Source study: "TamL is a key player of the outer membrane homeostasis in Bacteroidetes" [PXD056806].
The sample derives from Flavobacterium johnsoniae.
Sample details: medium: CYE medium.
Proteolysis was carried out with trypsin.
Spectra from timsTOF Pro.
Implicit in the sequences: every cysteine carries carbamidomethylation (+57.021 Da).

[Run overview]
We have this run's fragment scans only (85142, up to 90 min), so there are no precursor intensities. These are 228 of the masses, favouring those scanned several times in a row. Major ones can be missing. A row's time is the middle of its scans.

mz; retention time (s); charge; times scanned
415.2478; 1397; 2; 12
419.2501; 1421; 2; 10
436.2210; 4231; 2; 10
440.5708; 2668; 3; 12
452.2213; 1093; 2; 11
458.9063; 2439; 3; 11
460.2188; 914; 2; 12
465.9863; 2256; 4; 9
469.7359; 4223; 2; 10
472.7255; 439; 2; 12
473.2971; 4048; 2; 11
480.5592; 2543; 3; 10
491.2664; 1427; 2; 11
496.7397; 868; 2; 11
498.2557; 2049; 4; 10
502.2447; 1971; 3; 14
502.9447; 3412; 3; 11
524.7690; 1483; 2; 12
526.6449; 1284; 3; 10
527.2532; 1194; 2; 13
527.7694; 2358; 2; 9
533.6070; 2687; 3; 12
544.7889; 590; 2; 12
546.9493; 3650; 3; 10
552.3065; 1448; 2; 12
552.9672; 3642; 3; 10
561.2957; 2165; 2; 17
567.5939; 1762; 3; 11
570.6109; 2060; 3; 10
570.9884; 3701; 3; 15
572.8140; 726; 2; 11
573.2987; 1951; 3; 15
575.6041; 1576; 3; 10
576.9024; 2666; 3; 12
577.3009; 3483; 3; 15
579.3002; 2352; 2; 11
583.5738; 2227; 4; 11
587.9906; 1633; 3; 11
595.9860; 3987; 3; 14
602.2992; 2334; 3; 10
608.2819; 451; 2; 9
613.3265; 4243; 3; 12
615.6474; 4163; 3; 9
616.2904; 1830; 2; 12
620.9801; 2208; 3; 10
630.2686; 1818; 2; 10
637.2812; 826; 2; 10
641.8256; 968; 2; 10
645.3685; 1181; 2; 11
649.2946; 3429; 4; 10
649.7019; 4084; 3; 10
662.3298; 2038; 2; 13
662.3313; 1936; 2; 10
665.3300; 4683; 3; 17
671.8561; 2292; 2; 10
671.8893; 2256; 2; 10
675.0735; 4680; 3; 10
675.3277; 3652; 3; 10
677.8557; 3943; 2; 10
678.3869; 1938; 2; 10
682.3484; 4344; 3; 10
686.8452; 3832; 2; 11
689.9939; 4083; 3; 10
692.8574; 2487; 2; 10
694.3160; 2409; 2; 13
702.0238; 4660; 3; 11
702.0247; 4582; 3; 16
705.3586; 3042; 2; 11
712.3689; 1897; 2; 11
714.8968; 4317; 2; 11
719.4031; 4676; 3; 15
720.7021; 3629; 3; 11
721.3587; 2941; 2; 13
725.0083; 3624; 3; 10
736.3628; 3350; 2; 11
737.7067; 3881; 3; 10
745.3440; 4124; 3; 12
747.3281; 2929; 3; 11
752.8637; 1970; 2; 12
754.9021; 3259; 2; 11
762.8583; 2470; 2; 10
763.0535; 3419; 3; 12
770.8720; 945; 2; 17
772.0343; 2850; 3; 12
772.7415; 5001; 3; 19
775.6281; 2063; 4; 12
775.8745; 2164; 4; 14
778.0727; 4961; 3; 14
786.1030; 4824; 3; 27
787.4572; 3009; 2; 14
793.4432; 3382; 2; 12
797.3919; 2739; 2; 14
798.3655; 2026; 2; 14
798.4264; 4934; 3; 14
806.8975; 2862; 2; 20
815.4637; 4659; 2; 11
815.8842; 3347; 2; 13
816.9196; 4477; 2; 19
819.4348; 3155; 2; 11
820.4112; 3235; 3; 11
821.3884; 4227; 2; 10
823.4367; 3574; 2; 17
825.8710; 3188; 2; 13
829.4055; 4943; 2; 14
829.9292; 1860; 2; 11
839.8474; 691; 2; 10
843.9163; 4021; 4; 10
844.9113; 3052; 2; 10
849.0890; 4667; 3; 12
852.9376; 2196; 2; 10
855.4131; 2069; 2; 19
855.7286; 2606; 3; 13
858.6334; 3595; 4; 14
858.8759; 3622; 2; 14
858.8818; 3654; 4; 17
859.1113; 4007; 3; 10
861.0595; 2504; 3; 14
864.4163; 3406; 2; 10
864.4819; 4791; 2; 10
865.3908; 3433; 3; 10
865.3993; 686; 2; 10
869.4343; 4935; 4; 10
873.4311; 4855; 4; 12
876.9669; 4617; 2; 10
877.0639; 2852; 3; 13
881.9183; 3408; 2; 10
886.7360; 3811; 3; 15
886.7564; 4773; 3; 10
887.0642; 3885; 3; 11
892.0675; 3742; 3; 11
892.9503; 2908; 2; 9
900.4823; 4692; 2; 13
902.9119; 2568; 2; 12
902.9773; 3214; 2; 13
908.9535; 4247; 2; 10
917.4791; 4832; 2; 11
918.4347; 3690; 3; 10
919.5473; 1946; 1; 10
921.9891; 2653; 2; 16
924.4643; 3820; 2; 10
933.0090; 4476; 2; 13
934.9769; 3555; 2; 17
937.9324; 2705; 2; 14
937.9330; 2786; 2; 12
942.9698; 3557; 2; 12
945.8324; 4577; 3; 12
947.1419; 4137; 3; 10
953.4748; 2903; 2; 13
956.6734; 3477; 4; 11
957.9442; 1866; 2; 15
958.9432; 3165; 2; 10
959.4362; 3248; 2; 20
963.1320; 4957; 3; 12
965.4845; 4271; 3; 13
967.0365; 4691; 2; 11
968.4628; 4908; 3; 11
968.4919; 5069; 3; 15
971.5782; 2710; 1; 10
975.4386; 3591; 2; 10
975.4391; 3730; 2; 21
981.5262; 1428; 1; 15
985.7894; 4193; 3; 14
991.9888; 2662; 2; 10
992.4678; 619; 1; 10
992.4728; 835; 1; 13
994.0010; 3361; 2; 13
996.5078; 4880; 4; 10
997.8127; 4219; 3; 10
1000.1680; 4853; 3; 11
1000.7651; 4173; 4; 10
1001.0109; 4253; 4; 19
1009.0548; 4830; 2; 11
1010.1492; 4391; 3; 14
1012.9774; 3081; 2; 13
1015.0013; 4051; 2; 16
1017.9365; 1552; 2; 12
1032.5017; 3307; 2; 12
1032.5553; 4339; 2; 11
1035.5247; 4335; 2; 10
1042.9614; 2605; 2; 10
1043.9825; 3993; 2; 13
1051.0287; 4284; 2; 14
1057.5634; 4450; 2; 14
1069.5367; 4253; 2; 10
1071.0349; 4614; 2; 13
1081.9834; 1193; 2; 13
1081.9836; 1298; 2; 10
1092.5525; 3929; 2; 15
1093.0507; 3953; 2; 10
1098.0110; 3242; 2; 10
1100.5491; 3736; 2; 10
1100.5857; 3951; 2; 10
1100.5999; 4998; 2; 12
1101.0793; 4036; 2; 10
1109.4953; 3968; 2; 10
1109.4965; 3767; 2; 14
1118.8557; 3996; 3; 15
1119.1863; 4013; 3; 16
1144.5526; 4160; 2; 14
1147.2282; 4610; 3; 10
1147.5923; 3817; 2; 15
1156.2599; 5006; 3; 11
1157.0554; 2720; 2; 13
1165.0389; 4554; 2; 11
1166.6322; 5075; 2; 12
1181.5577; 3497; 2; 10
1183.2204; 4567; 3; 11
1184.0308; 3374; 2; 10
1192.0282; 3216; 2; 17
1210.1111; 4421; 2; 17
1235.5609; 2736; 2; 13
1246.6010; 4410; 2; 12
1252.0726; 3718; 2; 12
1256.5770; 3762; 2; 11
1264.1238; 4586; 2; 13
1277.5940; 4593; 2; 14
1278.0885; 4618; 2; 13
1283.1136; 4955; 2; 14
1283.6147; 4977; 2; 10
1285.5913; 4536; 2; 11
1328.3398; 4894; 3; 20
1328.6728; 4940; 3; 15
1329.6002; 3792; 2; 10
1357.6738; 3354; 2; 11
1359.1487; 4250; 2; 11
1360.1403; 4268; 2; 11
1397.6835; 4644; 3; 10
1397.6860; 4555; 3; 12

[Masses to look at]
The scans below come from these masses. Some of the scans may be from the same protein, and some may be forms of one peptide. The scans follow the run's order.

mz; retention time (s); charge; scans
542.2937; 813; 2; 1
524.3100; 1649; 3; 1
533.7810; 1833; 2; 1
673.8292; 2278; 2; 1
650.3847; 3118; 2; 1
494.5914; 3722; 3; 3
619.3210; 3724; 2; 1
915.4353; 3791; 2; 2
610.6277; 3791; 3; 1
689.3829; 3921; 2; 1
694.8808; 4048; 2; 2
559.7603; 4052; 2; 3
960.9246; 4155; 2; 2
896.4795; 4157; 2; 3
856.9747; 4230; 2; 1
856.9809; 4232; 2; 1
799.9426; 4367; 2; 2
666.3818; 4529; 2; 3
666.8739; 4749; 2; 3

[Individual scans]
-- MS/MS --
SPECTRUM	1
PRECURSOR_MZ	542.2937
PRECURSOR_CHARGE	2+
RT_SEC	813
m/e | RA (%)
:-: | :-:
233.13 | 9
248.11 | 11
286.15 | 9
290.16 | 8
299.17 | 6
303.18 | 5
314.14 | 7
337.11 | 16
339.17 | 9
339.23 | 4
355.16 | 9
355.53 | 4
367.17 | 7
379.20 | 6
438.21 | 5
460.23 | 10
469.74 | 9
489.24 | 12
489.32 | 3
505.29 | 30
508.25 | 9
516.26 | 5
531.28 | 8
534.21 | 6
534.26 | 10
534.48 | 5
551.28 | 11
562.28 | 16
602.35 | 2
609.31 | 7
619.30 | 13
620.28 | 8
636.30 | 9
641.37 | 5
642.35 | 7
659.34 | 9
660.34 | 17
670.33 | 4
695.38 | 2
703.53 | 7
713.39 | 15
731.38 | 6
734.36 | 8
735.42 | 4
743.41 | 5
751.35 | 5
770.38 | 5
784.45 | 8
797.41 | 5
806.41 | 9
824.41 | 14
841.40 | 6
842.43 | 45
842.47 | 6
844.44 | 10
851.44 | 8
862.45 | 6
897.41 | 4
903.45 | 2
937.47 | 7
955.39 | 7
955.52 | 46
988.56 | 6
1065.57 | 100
Best candidate: QLEAHGLTSK (0.99)
What each peak is: 379.20 is internal AHGL, 460.23 is b9-H2O++, 505.29 is y5, 636.30 is b6, 642.35 is y6, 695.38 is y7-H2O, 713.39 is y7, 731.38 is b7-H2O, 824.41 is y8-H2O, 842.43 is y8, 937.47 is b9, 955.52 is y9

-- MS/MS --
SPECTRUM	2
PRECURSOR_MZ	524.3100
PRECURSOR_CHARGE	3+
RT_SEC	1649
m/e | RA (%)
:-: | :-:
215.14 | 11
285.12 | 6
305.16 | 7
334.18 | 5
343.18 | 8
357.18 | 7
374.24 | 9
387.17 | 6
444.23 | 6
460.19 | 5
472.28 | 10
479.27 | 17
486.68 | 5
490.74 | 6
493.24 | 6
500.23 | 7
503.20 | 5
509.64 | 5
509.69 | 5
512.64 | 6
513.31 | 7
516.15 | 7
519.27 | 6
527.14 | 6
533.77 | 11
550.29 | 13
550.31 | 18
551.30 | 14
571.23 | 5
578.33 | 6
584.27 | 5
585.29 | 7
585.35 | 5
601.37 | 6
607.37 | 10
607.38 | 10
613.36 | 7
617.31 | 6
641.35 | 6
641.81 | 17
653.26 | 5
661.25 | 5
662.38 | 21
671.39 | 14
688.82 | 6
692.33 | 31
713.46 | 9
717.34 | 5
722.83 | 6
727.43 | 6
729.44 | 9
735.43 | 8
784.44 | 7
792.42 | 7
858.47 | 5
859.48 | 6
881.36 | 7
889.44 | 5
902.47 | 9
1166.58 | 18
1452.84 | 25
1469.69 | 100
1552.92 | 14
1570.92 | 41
Best candidate: TKEILKEQQVLGGK (0.90)
What each peak is: 374.24 is y4, 472.28 is b4, 601.37 is y6, 662.38 is y12-H2O++, 671.39 is y12++, 713.46 is b6, 735.43 is y13++, 858.47 is y8, 859.48 is y8 isotope, 1452.84 is y13-NH3, 1570.92 is parent

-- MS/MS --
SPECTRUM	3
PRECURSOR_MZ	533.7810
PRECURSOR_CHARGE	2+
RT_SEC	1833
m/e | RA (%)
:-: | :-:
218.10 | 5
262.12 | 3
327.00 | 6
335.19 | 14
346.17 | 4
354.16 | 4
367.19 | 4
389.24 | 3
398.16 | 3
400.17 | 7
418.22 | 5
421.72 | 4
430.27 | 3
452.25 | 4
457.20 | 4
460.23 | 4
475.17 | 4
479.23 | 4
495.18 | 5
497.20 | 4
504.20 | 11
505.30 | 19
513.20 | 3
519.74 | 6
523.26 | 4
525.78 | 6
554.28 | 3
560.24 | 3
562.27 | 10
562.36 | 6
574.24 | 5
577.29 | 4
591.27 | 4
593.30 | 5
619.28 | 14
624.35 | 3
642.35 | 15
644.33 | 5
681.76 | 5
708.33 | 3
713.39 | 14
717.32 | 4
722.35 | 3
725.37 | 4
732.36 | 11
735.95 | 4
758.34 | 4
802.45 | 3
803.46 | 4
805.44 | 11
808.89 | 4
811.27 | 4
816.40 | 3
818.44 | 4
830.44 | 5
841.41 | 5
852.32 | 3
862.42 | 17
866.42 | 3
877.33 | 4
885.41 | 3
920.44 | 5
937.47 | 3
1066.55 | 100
Compared with scan 1, the neutral mass is about 17.03 Da lighter. Shared peaks include scan 1's y6 and y7. Moved by the same mass: scan 1's b6 to 619.28, b9 to 920.44.
Best candidate: (pyro)-QLEAHGLTSK (0.99)
What each peak is: 335.19 is y3, 421.72 is y8++, 430.27 is y4-H2O, 619.28 is b6, 642.35 is y6, 713.39 is y7, 732.36 is b7, 920.44 is b9, 1066.55 is parent

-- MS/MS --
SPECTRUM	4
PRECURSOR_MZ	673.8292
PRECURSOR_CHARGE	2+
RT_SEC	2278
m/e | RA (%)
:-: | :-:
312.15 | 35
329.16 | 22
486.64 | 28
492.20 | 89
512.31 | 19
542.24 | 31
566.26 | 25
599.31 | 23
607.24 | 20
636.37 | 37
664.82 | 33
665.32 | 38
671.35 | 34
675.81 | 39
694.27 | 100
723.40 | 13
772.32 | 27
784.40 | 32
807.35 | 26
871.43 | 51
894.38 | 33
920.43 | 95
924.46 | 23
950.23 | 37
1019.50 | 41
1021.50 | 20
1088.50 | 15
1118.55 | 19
Best candidate: NNVVLISDDSDR (0.99)
What each peak is: 492.20 is y4, 607.24 is y5, 636.37 is b6-NH3, 664.82 is parent-H2O++, 665.32 is parent-NH3++, 694.27 is y6, 723.40 is b7-NH3, 807.35 is y7, 920.43 is y8, 1019.50 is y9, 1118.55 is y10

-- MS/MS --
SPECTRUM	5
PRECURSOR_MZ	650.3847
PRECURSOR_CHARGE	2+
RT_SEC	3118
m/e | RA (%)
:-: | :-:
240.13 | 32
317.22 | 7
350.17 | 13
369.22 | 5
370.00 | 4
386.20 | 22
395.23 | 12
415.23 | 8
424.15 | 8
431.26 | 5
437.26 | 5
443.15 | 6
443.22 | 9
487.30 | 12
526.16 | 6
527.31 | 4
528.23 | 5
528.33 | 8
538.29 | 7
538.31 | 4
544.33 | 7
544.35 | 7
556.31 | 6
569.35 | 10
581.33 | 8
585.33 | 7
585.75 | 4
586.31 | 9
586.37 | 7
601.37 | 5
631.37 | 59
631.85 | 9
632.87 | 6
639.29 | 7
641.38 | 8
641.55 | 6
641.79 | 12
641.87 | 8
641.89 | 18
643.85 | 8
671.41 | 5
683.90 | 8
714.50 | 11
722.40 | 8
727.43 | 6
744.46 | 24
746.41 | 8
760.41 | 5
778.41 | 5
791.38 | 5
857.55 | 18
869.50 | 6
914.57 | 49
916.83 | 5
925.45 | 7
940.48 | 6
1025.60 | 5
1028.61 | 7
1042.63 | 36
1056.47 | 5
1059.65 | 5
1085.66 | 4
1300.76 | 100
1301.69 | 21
Best candidate: EKQGLLSINGLK (0.99)
What each peak is: 240.13 is b2-H2O, 317.22 is y3, 386.20 is b3, 415.23 is a4, 431.26 is y4, 443.22 is b4, 527.31 is y5-NH3, 538.31 is b5-H2O, 544.35 is y5, 556.31 is b5, 631.37 is y6, 641.38 is parent-H2O++, 641.87 is parent-NH3++, 727.43 is y7-NH3, 744.46 is y7, 857.55 is y8, 869.50 is b8, 914.57 is y9, 1025.60 is y10-NH3, 1042.63 is y10

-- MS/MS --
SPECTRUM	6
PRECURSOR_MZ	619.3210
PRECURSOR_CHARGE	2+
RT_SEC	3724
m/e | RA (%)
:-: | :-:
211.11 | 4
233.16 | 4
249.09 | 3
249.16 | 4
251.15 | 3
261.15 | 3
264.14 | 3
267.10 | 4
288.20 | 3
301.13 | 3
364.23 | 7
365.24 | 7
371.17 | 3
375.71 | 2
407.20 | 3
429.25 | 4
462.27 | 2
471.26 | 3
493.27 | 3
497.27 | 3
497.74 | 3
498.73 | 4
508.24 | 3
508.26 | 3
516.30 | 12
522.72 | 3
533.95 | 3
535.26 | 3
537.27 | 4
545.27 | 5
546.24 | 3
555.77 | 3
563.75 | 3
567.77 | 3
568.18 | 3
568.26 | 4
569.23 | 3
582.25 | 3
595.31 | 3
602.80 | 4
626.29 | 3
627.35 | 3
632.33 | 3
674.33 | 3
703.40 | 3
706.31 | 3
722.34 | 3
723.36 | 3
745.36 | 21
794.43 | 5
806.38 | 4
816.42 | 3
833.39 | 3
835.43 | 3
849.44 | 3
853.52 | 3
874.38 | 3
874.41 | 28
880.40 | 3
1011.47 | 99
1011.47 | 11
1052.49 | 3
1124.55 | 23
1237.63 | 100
Best candidate: ILHENDLMPR (0.99)
What each peak is: 364.23 is b3, 493.27 is b4, 516.30 is y4, 722.34 is b6, 745.36 is y6, 835.43 is b7, 874.41 is y7, 1011.47 is y8, 1124.55 is y9, 1237.63 is parent

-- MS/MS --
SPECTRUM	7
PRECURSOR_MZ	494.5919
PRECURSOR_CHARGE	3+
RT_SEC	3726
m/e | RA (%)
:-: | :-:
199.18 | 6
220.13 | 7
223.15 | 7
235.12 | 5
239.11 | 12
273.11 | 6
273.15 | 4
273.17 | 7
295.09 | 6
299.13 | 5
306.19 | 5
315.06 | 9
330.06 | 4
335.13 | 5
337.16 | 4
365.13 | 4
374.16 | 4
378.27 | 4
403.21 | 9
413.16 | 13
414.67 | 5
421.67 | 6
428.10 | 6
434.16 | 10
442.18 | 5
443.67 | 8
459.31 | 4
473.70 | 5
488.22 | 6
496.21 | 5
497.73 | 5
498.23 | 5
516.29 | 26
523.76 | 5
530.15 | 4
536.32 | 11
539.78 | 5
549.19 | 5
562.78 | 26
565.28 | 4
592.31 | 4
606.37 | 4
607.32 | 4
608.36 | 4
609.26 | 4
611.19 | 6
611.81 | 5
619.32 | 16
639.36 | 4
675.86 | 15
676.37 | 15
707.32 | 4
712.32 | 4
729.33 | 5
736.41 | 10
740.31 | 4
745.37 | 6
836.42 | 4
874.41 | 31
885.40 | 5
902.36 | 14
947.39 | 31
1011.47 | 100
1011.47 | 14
Relative to scan 6, the neutral mass is about 244.13 Da heavier. The peaks in common include scan 6's y4, y6, y7 and y8. Shifted by that mass: scan 6's b3 to 608.36 (b5 here).
Best candidate: MLILHENDLMPR (0.99)
What each peak is: 403.21 is y3, 497.73 is y8-NH3++, 498.23 is y8-NH3++ isotope, 516.29 is y4, 562.78 is y9++, 608.36 is b5, 619.32 is y10++, 675.86 is y11++, 676.37 is y11++ isotope, 745.37 is y6, 874.41 is y7, 1011.47 is y8

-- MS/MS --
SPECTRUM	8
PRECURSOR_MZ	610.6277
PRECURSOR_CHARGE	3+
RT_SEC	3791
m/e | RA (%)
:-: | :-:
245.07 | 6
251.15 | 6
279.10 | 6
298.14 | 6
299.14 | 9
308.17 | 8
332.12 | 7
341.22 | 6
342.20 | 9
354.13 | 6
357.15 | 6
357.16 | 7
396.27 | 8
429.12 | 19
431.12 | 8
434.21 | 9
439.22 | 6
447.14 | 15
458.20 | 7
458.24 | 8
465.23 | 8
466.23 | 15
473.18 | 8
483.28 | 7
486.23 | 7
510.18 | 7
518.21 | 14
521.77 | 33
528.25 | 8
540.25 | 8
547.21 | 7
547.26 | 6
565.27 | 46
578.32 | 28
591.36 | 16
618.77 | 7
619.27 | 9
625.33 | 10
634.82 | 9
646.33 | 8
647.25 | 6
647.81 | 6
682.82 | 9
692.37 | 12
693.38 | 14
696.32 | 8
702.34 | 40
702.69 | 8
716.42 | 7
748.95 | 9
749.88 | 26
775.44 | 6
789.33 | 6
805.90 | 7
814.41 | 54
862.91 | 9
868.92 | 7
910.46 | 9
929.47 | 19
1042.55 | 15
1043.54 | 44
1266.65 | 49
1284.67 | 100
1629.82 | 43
Best candidate: SDEDVEILNIHGEGFR (0.99)
What each peak is: 251.15 is internal IH, 308.17 is internal IHG, 341.22 is internal ILN, 429.12 is b4-H2O, 447.14 is b4, 465.23 is y8++, 473.18 is internal EDVE, 521.77 is y9++, 547.26 is y5-H2O, 565.27 is y5, 578.32 is y10++, 692.37 is y12++, 702.34 is y6, 749.88 is y13++, 805.90 is y14-NH3++, 814.41 is y14++, 862.91 is y15-H2O++, 929.47 is y8, 1042.55 is y9, 1266.65 is y11-H2O, 1284.67 is y11

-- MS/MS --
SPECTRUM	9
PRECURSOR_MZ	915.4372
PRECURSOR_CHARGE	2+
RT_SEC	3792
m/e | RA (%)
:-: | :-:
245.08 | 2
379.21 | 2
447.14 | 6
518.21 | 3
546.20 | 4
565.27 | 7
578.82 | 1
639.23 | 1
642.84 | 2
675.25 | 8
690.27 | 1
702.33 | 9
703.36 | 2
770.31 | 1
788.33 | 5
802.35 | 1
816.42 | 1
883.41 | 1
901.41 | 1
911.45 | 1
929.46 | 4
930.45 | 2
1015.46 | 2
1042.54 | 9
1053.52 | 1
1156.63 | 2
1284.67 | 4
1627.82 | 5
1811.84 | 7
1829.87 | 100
Same neutral mass as scan 8, at another charge and at about the same time. Shared peaks include scan 8's b4, y5, y6, y8, y9 and y11.
Best candidate: SDEDVEILNIHGEGFR (0.99)
What each peak is: 379.21 is y3, 447.14 is b4, 518.21 is a5, 546.20 is b5, 565.27 is y5, 642.84 is y11++, 675.25 is b6, 702.33 is y6, 770.31 is b7-H2O, 788.33 is b7, 883.41 is b8-H2O, 901.41 is b8, 911.45 is y8-H2O, 929.46 is y8, 1015.46 is b9, 1042.54 is y9, 1284.67 is y11, 1627.82 is y14, 1829.87 is parent

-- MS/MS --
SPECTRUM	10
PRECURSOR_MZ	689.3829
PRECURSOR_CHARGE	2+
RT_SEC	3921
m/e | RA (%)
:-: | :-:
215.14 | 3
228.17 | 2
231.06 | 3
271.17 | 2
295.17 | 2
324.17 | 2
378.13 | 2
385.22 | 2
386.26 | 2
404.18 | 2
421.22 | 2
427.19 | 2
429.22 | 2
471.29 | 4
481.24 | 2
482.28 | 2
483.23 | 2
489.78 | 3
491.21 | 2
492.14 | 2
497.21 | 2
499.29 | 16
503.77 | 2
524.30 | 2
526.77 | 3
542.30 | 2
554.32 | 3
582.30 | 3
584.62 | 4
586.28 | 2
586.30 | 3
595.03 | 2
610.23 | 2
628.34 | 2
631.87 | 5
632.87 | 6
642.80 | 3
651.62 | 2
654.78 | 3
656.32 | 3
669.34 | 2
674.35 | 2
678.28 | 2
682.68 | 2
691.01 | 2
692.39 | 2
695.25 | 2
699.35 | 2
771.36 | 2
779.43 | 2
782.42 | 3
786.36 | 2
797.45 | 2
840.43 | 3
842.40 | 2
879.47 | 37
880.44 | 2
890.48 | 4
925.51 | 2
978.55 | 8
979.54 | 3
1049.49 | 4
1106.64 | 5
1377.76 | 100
Best candidate: DGVKVPISMIYR (0.99)
What each peak is: 429.22 is internal PISM, 471.29 is a5, 489.78 is y8++, 499.29 is b5, 542.30 is internal PISMI, 582.30 is y4, 631.87 is y11++, 669.34 is y5, 692.39 is b7-NH3, 779.43 is b8-NH3, 782.42 is y6, 879.47 is y7, 978.55 is y8, 1106.64 is y9, 1377.76 is parent

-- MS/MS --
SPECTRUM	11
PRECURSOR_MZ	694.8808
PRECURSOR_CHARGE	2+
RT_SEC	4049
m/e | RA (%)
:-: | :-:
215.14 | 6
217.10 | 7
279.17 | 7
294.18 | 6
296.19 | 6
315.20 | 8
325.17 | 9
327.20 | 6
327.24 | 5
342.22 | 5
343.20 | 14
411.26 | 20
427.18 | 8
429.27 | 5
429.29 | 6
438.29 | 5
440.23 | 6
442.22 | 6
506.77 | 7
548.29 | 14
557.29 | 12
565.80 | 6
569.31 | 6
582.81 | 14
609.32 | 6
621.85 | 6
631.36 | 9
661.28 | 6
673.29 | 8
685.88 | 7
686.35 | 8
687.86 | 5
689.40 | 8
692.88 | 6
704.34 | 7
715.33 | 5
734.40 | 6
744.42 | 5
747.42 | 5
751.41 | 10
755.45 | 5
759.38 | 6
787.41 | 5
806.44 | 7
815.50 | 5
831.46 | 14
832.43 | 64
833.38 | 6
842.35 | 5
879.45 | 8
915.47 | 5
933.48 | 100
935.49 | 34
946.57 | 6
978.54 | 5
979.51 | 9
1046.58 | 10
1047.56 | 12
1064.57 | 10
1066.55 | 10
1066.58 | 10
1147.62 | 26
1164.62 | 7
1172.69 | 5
Best candidate: GALTITGNLGNVMK (0.90)
What each peak is: 315.20 is a4, 343.20 is b4, 429.27 is internal LTIT, 548.29 is y5, 565.80 is y11-NH3++, 621.85 is y12-H2O++, 685.88 is parent-H2O++, 832.43 is y8, 915.47 is y9-H2O, 933.48 is y9, 1046.58 is y10, 1147.62 is y11

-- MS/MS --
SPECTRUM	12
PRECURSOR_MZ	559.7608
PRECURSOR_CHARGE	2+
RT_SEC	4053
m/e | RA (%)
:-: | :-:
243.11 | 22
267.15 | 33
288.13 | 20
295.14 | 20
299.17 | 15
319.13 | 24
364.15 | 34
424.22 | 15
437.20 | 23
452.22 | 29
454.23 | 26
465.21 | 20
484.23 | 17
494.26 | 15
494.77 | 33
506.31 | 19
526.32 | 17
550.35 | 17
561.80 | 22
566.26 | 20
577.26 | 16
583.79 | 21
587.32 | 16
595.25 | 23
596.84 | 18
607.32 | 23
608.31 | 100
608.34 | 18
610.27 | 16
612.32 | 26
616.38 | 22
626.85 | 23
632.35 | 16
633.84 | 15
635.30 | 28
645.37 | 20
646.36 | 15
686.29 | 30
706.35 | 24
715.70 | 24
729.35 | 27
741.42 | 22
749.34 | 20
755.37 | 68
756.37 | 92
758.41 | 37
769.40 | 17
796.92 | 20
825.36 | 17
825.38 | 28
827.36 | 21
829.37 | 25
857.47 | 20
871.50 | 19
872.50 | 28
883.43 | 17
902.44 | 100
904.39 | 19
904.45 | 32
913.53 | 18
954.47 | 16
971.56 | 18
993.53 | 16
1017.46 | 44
Best candidate: TDFFNAFEK (0.99)
What each peak is: 364.15 is b3, 494.26 is y4, 608.31 is y5, 755.37 is y6, 825.36 is b7-H2O, 902.44 is y7, 1017.46 is y8

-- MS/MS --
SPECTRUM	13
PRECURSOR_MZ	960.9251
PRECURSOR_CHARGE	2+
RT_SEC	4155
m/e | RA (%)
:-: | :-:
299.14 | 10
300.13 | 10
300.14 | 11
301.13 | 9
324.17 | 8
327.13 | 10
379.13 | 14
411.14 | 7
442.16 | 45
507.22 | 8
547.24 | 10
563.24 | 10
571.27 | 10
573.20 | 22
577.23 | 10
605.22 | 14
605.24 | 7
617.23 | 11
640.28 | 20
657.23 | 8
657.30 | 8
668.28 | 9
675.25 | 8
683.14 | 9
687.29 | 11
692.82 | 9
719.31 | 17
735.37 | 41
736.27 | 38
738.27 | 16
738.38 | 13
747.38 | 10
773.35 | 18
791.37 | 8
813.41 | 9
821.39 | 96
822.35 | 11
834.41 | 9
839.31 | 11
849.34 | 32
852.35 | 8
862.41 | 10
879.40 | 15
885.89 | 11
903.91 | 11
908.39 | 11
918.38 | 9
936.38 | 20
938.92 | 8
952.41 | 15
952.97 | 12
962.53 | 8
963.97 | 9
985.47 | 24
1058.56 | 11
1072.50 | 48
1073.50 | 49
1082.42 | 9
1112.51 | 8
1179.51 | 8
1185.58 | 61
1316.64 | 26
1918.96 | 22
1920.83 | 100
Best candidate: YYDYMLSYSPYDNVK (0.99)
What each peak is: 299.14 is a2, 327.13 is b2, 442.16 is b3, 573.20 is internal YDYM, 605.22 is b4, 735.37 is y6, 736.27 is b5, 849.34 is b6, 879.40 is y14++, 908.39 is a7, 918.38 is b7-H2O, 936.38 is b7, 952.41 is parent-NH3++, 985.47 is y8, 1072.50 is y9, 1073.50 is y9 isotope, 1185.58 is y10, 1316.64 is y11, 1920.83 is parent

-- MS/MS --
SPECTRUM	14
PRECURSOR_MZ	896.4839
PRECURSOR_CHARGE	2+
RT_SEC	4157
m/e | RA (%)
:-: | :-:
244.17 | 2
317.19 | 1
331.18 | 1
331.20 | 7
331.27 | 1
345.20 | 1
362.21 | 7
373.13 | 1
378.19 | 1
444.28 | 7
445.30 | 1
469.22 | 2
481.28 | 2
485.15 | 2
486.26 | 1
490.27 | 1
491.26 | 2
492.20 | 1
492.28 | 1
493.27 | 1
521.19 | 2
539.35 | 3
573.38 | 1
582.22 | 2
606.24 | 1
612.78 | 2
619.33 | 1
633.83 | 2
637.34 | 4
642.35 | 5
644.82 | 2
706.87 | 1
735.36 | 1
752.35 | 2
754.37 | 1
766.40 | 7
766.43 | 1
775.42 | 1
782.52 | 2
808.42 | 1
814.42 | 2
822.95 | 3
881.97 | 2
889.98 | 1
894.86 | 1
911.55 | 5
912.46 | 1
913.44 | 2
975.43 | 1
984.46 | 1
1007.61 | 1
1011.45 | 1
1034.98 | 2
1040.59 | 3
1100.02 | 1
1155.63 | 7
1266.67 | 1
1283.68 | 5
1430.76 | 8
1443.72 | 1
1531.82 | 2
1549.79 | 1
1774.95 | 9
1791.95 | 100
Best candidate: FLTFQDEEPIKLSPK (0.99)
What each peak is: 244.17 is y2, 331.20 is y3, 362.21 is b3, 373.13 is internal QDE, 444.28 is y4, 490.27 is internal LTFQ, 491.26 is b4-H2O, 539.35 is internal PIKLS, 619.33 is b5-H2O, 633.83 is y11-NH3++, 637.34 is b5, 642.35 is y11++, 706.87 is y12-H2O++, 752.35 is b6, 766.40 is y13++, 782.52 is y7, 814.42 is b14-H2O++, 822.95 is y14++, 911.55 is y8, 1040.59 is y9, 1155.63 is y10, 1266.67 is y11-NH3, 1283.68 is y11, 1430.76 is y12, 1443.72 is b12-H2O, 1531.82 is y13, 1791.95 is parent

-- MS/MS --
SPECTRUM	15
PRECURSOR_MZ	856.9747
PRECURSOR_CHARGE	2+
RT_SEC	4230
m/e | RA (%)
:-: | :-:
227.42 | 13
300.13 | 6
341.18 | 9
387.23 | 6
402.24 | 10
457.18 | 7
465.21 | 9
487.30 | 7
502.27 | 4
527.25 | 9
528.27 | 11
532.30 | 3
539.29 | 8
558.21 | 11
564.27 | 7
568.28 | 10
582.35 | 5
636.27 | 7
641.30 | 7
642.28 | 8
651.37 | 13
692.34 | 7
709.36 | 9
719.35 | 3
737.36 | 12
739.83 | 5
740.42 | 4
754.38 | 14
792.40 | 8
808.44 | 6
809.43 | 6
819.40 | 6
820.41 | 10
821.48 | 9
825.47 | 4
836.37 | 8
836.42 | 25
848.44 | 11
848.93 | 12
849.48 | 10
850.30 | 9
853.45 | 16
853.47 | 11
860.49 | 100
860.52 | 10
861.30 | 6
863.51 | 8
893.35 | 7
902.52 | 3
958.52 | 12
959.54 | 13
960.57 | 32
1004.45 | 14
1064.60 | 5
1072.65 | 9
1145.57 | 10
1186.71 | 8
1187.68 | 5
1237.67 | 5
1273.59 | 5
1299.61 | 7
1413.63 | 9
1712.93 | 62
Best candidate: IANNNNIVPIYQALR (0.90)
What each peak is: 300.13 is internal ANN, 457.18 is internal NNNN, 487.30 is y4, 502.27 is internal PIYQ, 527.25 is b5, 641.30 is b6, 737.36 is b7-NH3, 754.38 is b7, 836.42 is b8-NH3, 853.45 is b8, 860.49 is y7, 1072.65 is y9, 1186.71 is y10, 1712.93 is parent

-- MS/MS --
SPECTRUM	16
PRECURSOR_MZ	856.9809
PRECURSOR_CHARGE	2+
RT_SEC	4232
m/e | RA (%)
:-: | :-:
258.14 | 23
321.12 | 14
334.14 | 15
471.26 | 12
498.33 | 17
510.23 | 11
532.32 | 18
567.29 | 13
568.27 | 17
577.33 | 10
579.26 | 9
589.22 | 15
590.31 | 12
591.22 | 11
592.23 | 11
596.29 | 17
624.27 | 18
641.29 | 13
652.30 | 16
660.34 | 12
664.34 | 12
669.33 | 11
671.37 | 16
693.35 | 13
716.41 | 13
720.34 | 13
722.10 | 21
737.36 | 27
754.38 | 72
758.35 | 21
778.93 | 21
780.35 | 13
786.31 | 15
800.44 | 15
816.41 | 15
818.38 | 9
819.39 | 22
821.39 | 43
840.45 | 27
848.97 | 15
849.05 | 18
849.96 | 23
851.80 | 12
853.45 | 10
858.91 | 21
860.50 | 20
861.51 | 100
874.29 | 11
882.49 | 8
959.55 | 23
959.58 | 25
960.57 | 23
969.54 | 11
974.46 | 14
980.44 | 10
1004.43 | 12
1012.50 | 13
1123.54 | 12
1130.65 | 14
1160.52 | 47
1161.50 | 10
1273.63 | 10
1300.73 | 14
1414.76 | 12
Same precursor as scan 15 and at about the same time. The peaks in common include scan 15's b6, b7, b8 and y7.
Best candidate: IANNNNIVPIYQALR (0.90)
What each peak is: 510.23 is b5-NH3, 624.27 is b6-NH3, 641.29 is b6, 737.36 is b7-NH3, 754.38 is b7, 800.44 is y14++, 853.45 is b8, 860.50 is y7, 959.58 is y8, 1300.73 is y11, 1414.76 is y12

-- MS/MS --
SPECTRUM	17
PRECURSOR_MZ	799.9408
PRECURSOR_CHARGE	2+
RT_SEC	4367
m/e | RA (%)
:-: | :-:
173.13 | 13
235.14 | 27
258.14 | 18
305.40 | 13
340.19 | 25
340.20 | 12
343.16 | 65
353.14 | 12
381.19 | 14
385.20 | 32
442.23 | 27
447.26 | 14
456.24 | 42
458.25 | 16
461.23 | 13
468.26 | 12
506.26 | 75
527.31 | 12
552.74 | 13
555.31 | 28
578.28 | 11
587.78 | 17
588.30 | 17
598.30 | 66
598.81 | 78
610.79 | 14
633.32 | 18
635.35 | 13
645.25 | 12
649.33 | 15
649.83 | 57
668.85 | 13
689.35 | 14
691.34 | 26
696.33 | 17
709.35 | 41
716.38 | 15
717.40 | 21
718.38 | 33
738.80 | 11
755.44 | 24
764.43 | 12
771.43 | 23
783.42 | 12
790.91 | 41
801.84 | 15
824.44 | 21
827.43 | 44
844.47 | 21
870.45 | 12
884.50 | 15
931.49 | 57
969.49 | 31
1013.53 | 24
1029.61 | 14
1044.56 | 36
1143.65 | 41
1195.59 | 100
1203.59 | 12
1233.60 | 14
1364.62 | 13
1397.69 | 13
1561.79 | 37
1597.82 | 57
Best candidate: INDIVISQPIPDFK (0.90)
What each peak is: 343.16 is b3, 442.23 is internal NDIV, 456.24 is b4, 506.26 is y4, 527.31 is a5, 555.31 is b5, 755.44 is b7, 827.43 is y7-NH3, 844.47 is y7, 931.49 is y8, 1044.56 is y9, 1143.65 is y10

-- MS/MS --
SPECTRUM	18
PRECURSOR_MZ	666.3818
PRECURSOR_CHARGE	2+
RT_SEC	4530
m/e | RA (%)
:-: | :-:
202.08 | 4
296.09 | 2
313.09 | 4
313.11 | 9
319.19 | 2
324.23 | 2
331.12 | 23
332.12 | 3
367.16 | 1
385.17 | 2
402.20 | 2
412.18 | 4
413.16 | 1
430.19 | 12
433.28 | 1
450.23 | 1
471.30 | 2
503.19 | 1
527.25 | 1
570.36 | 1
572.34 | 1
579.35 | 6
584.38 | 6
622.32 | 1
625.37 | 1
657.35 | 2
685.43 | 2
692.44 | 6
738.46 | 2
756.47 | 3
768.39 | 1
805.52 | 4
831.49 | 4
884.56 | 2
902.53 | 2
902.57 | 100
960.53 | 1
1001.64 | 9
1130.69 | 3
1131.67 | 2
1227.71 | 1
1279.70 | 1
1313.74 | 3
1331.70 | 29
Best candidate: NSEVPIIFLTAK (0.99)
What each peak is: 202.08 is b2, 313.11 is b3-H2O, 319.19 is y3, 324.23 is internal PII, 331.12 is b3, 402.20 is a4, 412.18 is b4-H2O, 413.16 is b4-NH3, 430.19 is b4, 471.30 is internal PIIF, 527.25 is b5, 579.35 is y5, 584.38 is internal PIIFL, 622.32 is b6-H2O, 685.43 is internal PIIFLT, 692.44 is y6, 805.52 is y7, 884.56 is y8-H2O, 902.57 is y8, 1001.64 is y9, 1130.69 is y10

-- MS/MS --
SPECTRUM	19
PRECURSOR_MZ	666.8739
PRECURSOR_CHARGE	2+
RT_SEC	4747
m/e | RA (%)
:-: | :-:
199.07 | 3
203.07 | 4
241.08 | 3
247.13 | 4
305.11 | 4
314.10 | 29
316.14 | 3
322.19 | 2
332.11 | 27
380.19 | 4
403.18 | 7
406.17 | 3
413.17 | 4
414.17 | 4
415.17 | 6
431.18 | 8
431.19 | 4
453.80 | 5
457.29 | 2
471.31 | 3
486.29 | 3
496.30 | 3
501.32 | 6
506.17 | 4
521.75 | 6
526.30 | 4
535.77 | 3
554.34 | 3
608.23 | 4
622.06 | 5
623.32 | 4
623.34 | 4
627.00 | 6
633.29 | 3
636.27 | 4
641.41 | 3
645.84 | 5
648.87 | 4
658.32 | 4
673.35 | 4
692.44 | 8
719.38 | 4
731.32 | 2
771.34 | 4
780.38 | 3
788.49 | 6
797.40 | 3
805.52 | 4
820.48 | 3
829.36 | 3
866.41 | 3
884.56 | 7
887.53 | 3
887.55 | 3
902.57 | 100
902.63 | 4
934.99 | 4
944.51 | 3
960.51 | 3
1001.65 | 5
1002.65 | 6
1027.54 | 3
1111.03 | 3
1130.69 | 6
Against scan 18, this peptide measures about 0.98 Da heavier. Recurring here: scan 18's y6, y7, y8, y9 and y10. Shifted by that mass: that scan's b2 to 203.07, b3 to 332.11, b4 to 431.18.
Best candidate: N(deam)SEVPIIFLTAK (0.80)
What each peak is: 203.07 is b2, 314.10 is b3-H2O, 332.11 is b3, 413.17 is b4-H2O, 431.18 is b4, 501.32 is y9++, 692.44 is y6, 788.49 is y7-NH3, 805.52 is y7, 884.56 is y8-H2O, 902.57 is y8, 1001.65 is y9, 1002.65 is y9 isotope, 1130.69 is y10

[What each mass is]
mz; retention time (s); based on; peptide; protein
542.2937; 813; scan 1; QLEAHGLTSK; lon
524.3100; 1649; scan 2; TKEILKEQQVLGGK; Proline-specific endopeptidase (A5FGU1)
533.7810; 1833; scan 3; (pyro)-QLEAHGLTSK; lon
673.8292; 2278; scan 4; NNVVLISDDSDR; fjo24
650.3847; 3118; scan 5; EKQGLLSINGLK; lon
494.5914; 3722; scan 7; MLILHENDLMPR; DNA-binding response regulator, OmpR family, contains REC and winged-helix (WHTH) domain (A0A1M5MBT7)
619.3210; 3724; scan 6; ILHENDLMPR; DNA-binding response regulator, OmpR family, contains REC and winged-helix (WHTH) domain (A0A1M5MBT7)
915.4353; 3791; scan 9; SDEDVEILNIHGEGFR; DNA-binding response regulator, OmpR family, contains REC and winged-helix (WHTH) domain (A0A1M5MBT7)
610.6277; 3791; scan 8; SDEDVEILNIHGEGFR; DNA-binding response regulator, OmpR family, contains REC and winged-helix (WHTH) domain (A0A1M5MBT7)
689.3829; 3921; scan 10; DGVKVPISMIYR; Proline-specific endopeptidase (A5FGU1)
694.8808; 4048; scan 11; GALTITGNLGNVMK; lon
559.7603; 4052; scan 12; TDFFNAFEK; fjo24
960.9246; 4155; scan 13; YYDYMLSYSPYDNVK; Proline-specific endopeptidase (A5FGU1)
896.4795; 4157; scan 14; FLTFQDEEPIKLSPK; DNA-binding response regulator, OmpR family, contains REC and winged-helix (WHTH) domain (A0A1M5MBT7)
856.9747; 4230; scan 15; IANNNNIVPIYQALR; fjo24
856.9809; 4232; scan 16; IANNNNIVPIYQALR; fjo24
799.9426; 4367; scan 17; INDIVISQPIPDFK; fjo24
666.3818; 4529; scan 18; NSEVPIIFLTAK; DNA-binding response regulator, OmpR family, contains REC and winged-helix (WHTH) domain (A0A1M5MBT7)
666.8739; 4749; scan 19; N(deam)SEVPIIFLTAK (uncertain); DNA-binding response regulator, OmpR family, contains REC and winged-helix (WHTH) domain (A0A1M5MBT7), if the peptide is right

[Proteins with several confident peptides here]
- Scans 1, 3, 5 and 11: 3 peptides of Lon protease (lon, A5FG89). These scans cover residues 214-225, 545-554 and 656-669 of its 817 residues.
- Scans 2, 10 and 13: 3 peptides of Proline-specific endopeptidase (Fjoh_2556, A5FGU1). These scans cover residues 401-414, 431-442 and 594-608 of its 686 residues.
- Scans 4, 12, 15, 16 and 17: 4 peptides of Fjo24 (fjo24, Q8KRM9). These scans cover residues 628-642, 710-721, 771-779 and 926-939 of its 1278 residues.
- Scans 6, 7, 8, 9, 14 and 18: 5 peptides of DNA-binding response regulator, OmpR family, contains REC and winged-helix (WHTH) domain (SAMN05444388_104116, A0A1M5MBT7). These scans cover residues 75-86, 150-164, 171-182 and 214-229 of its 238 residues. Scan 19 may belong here too.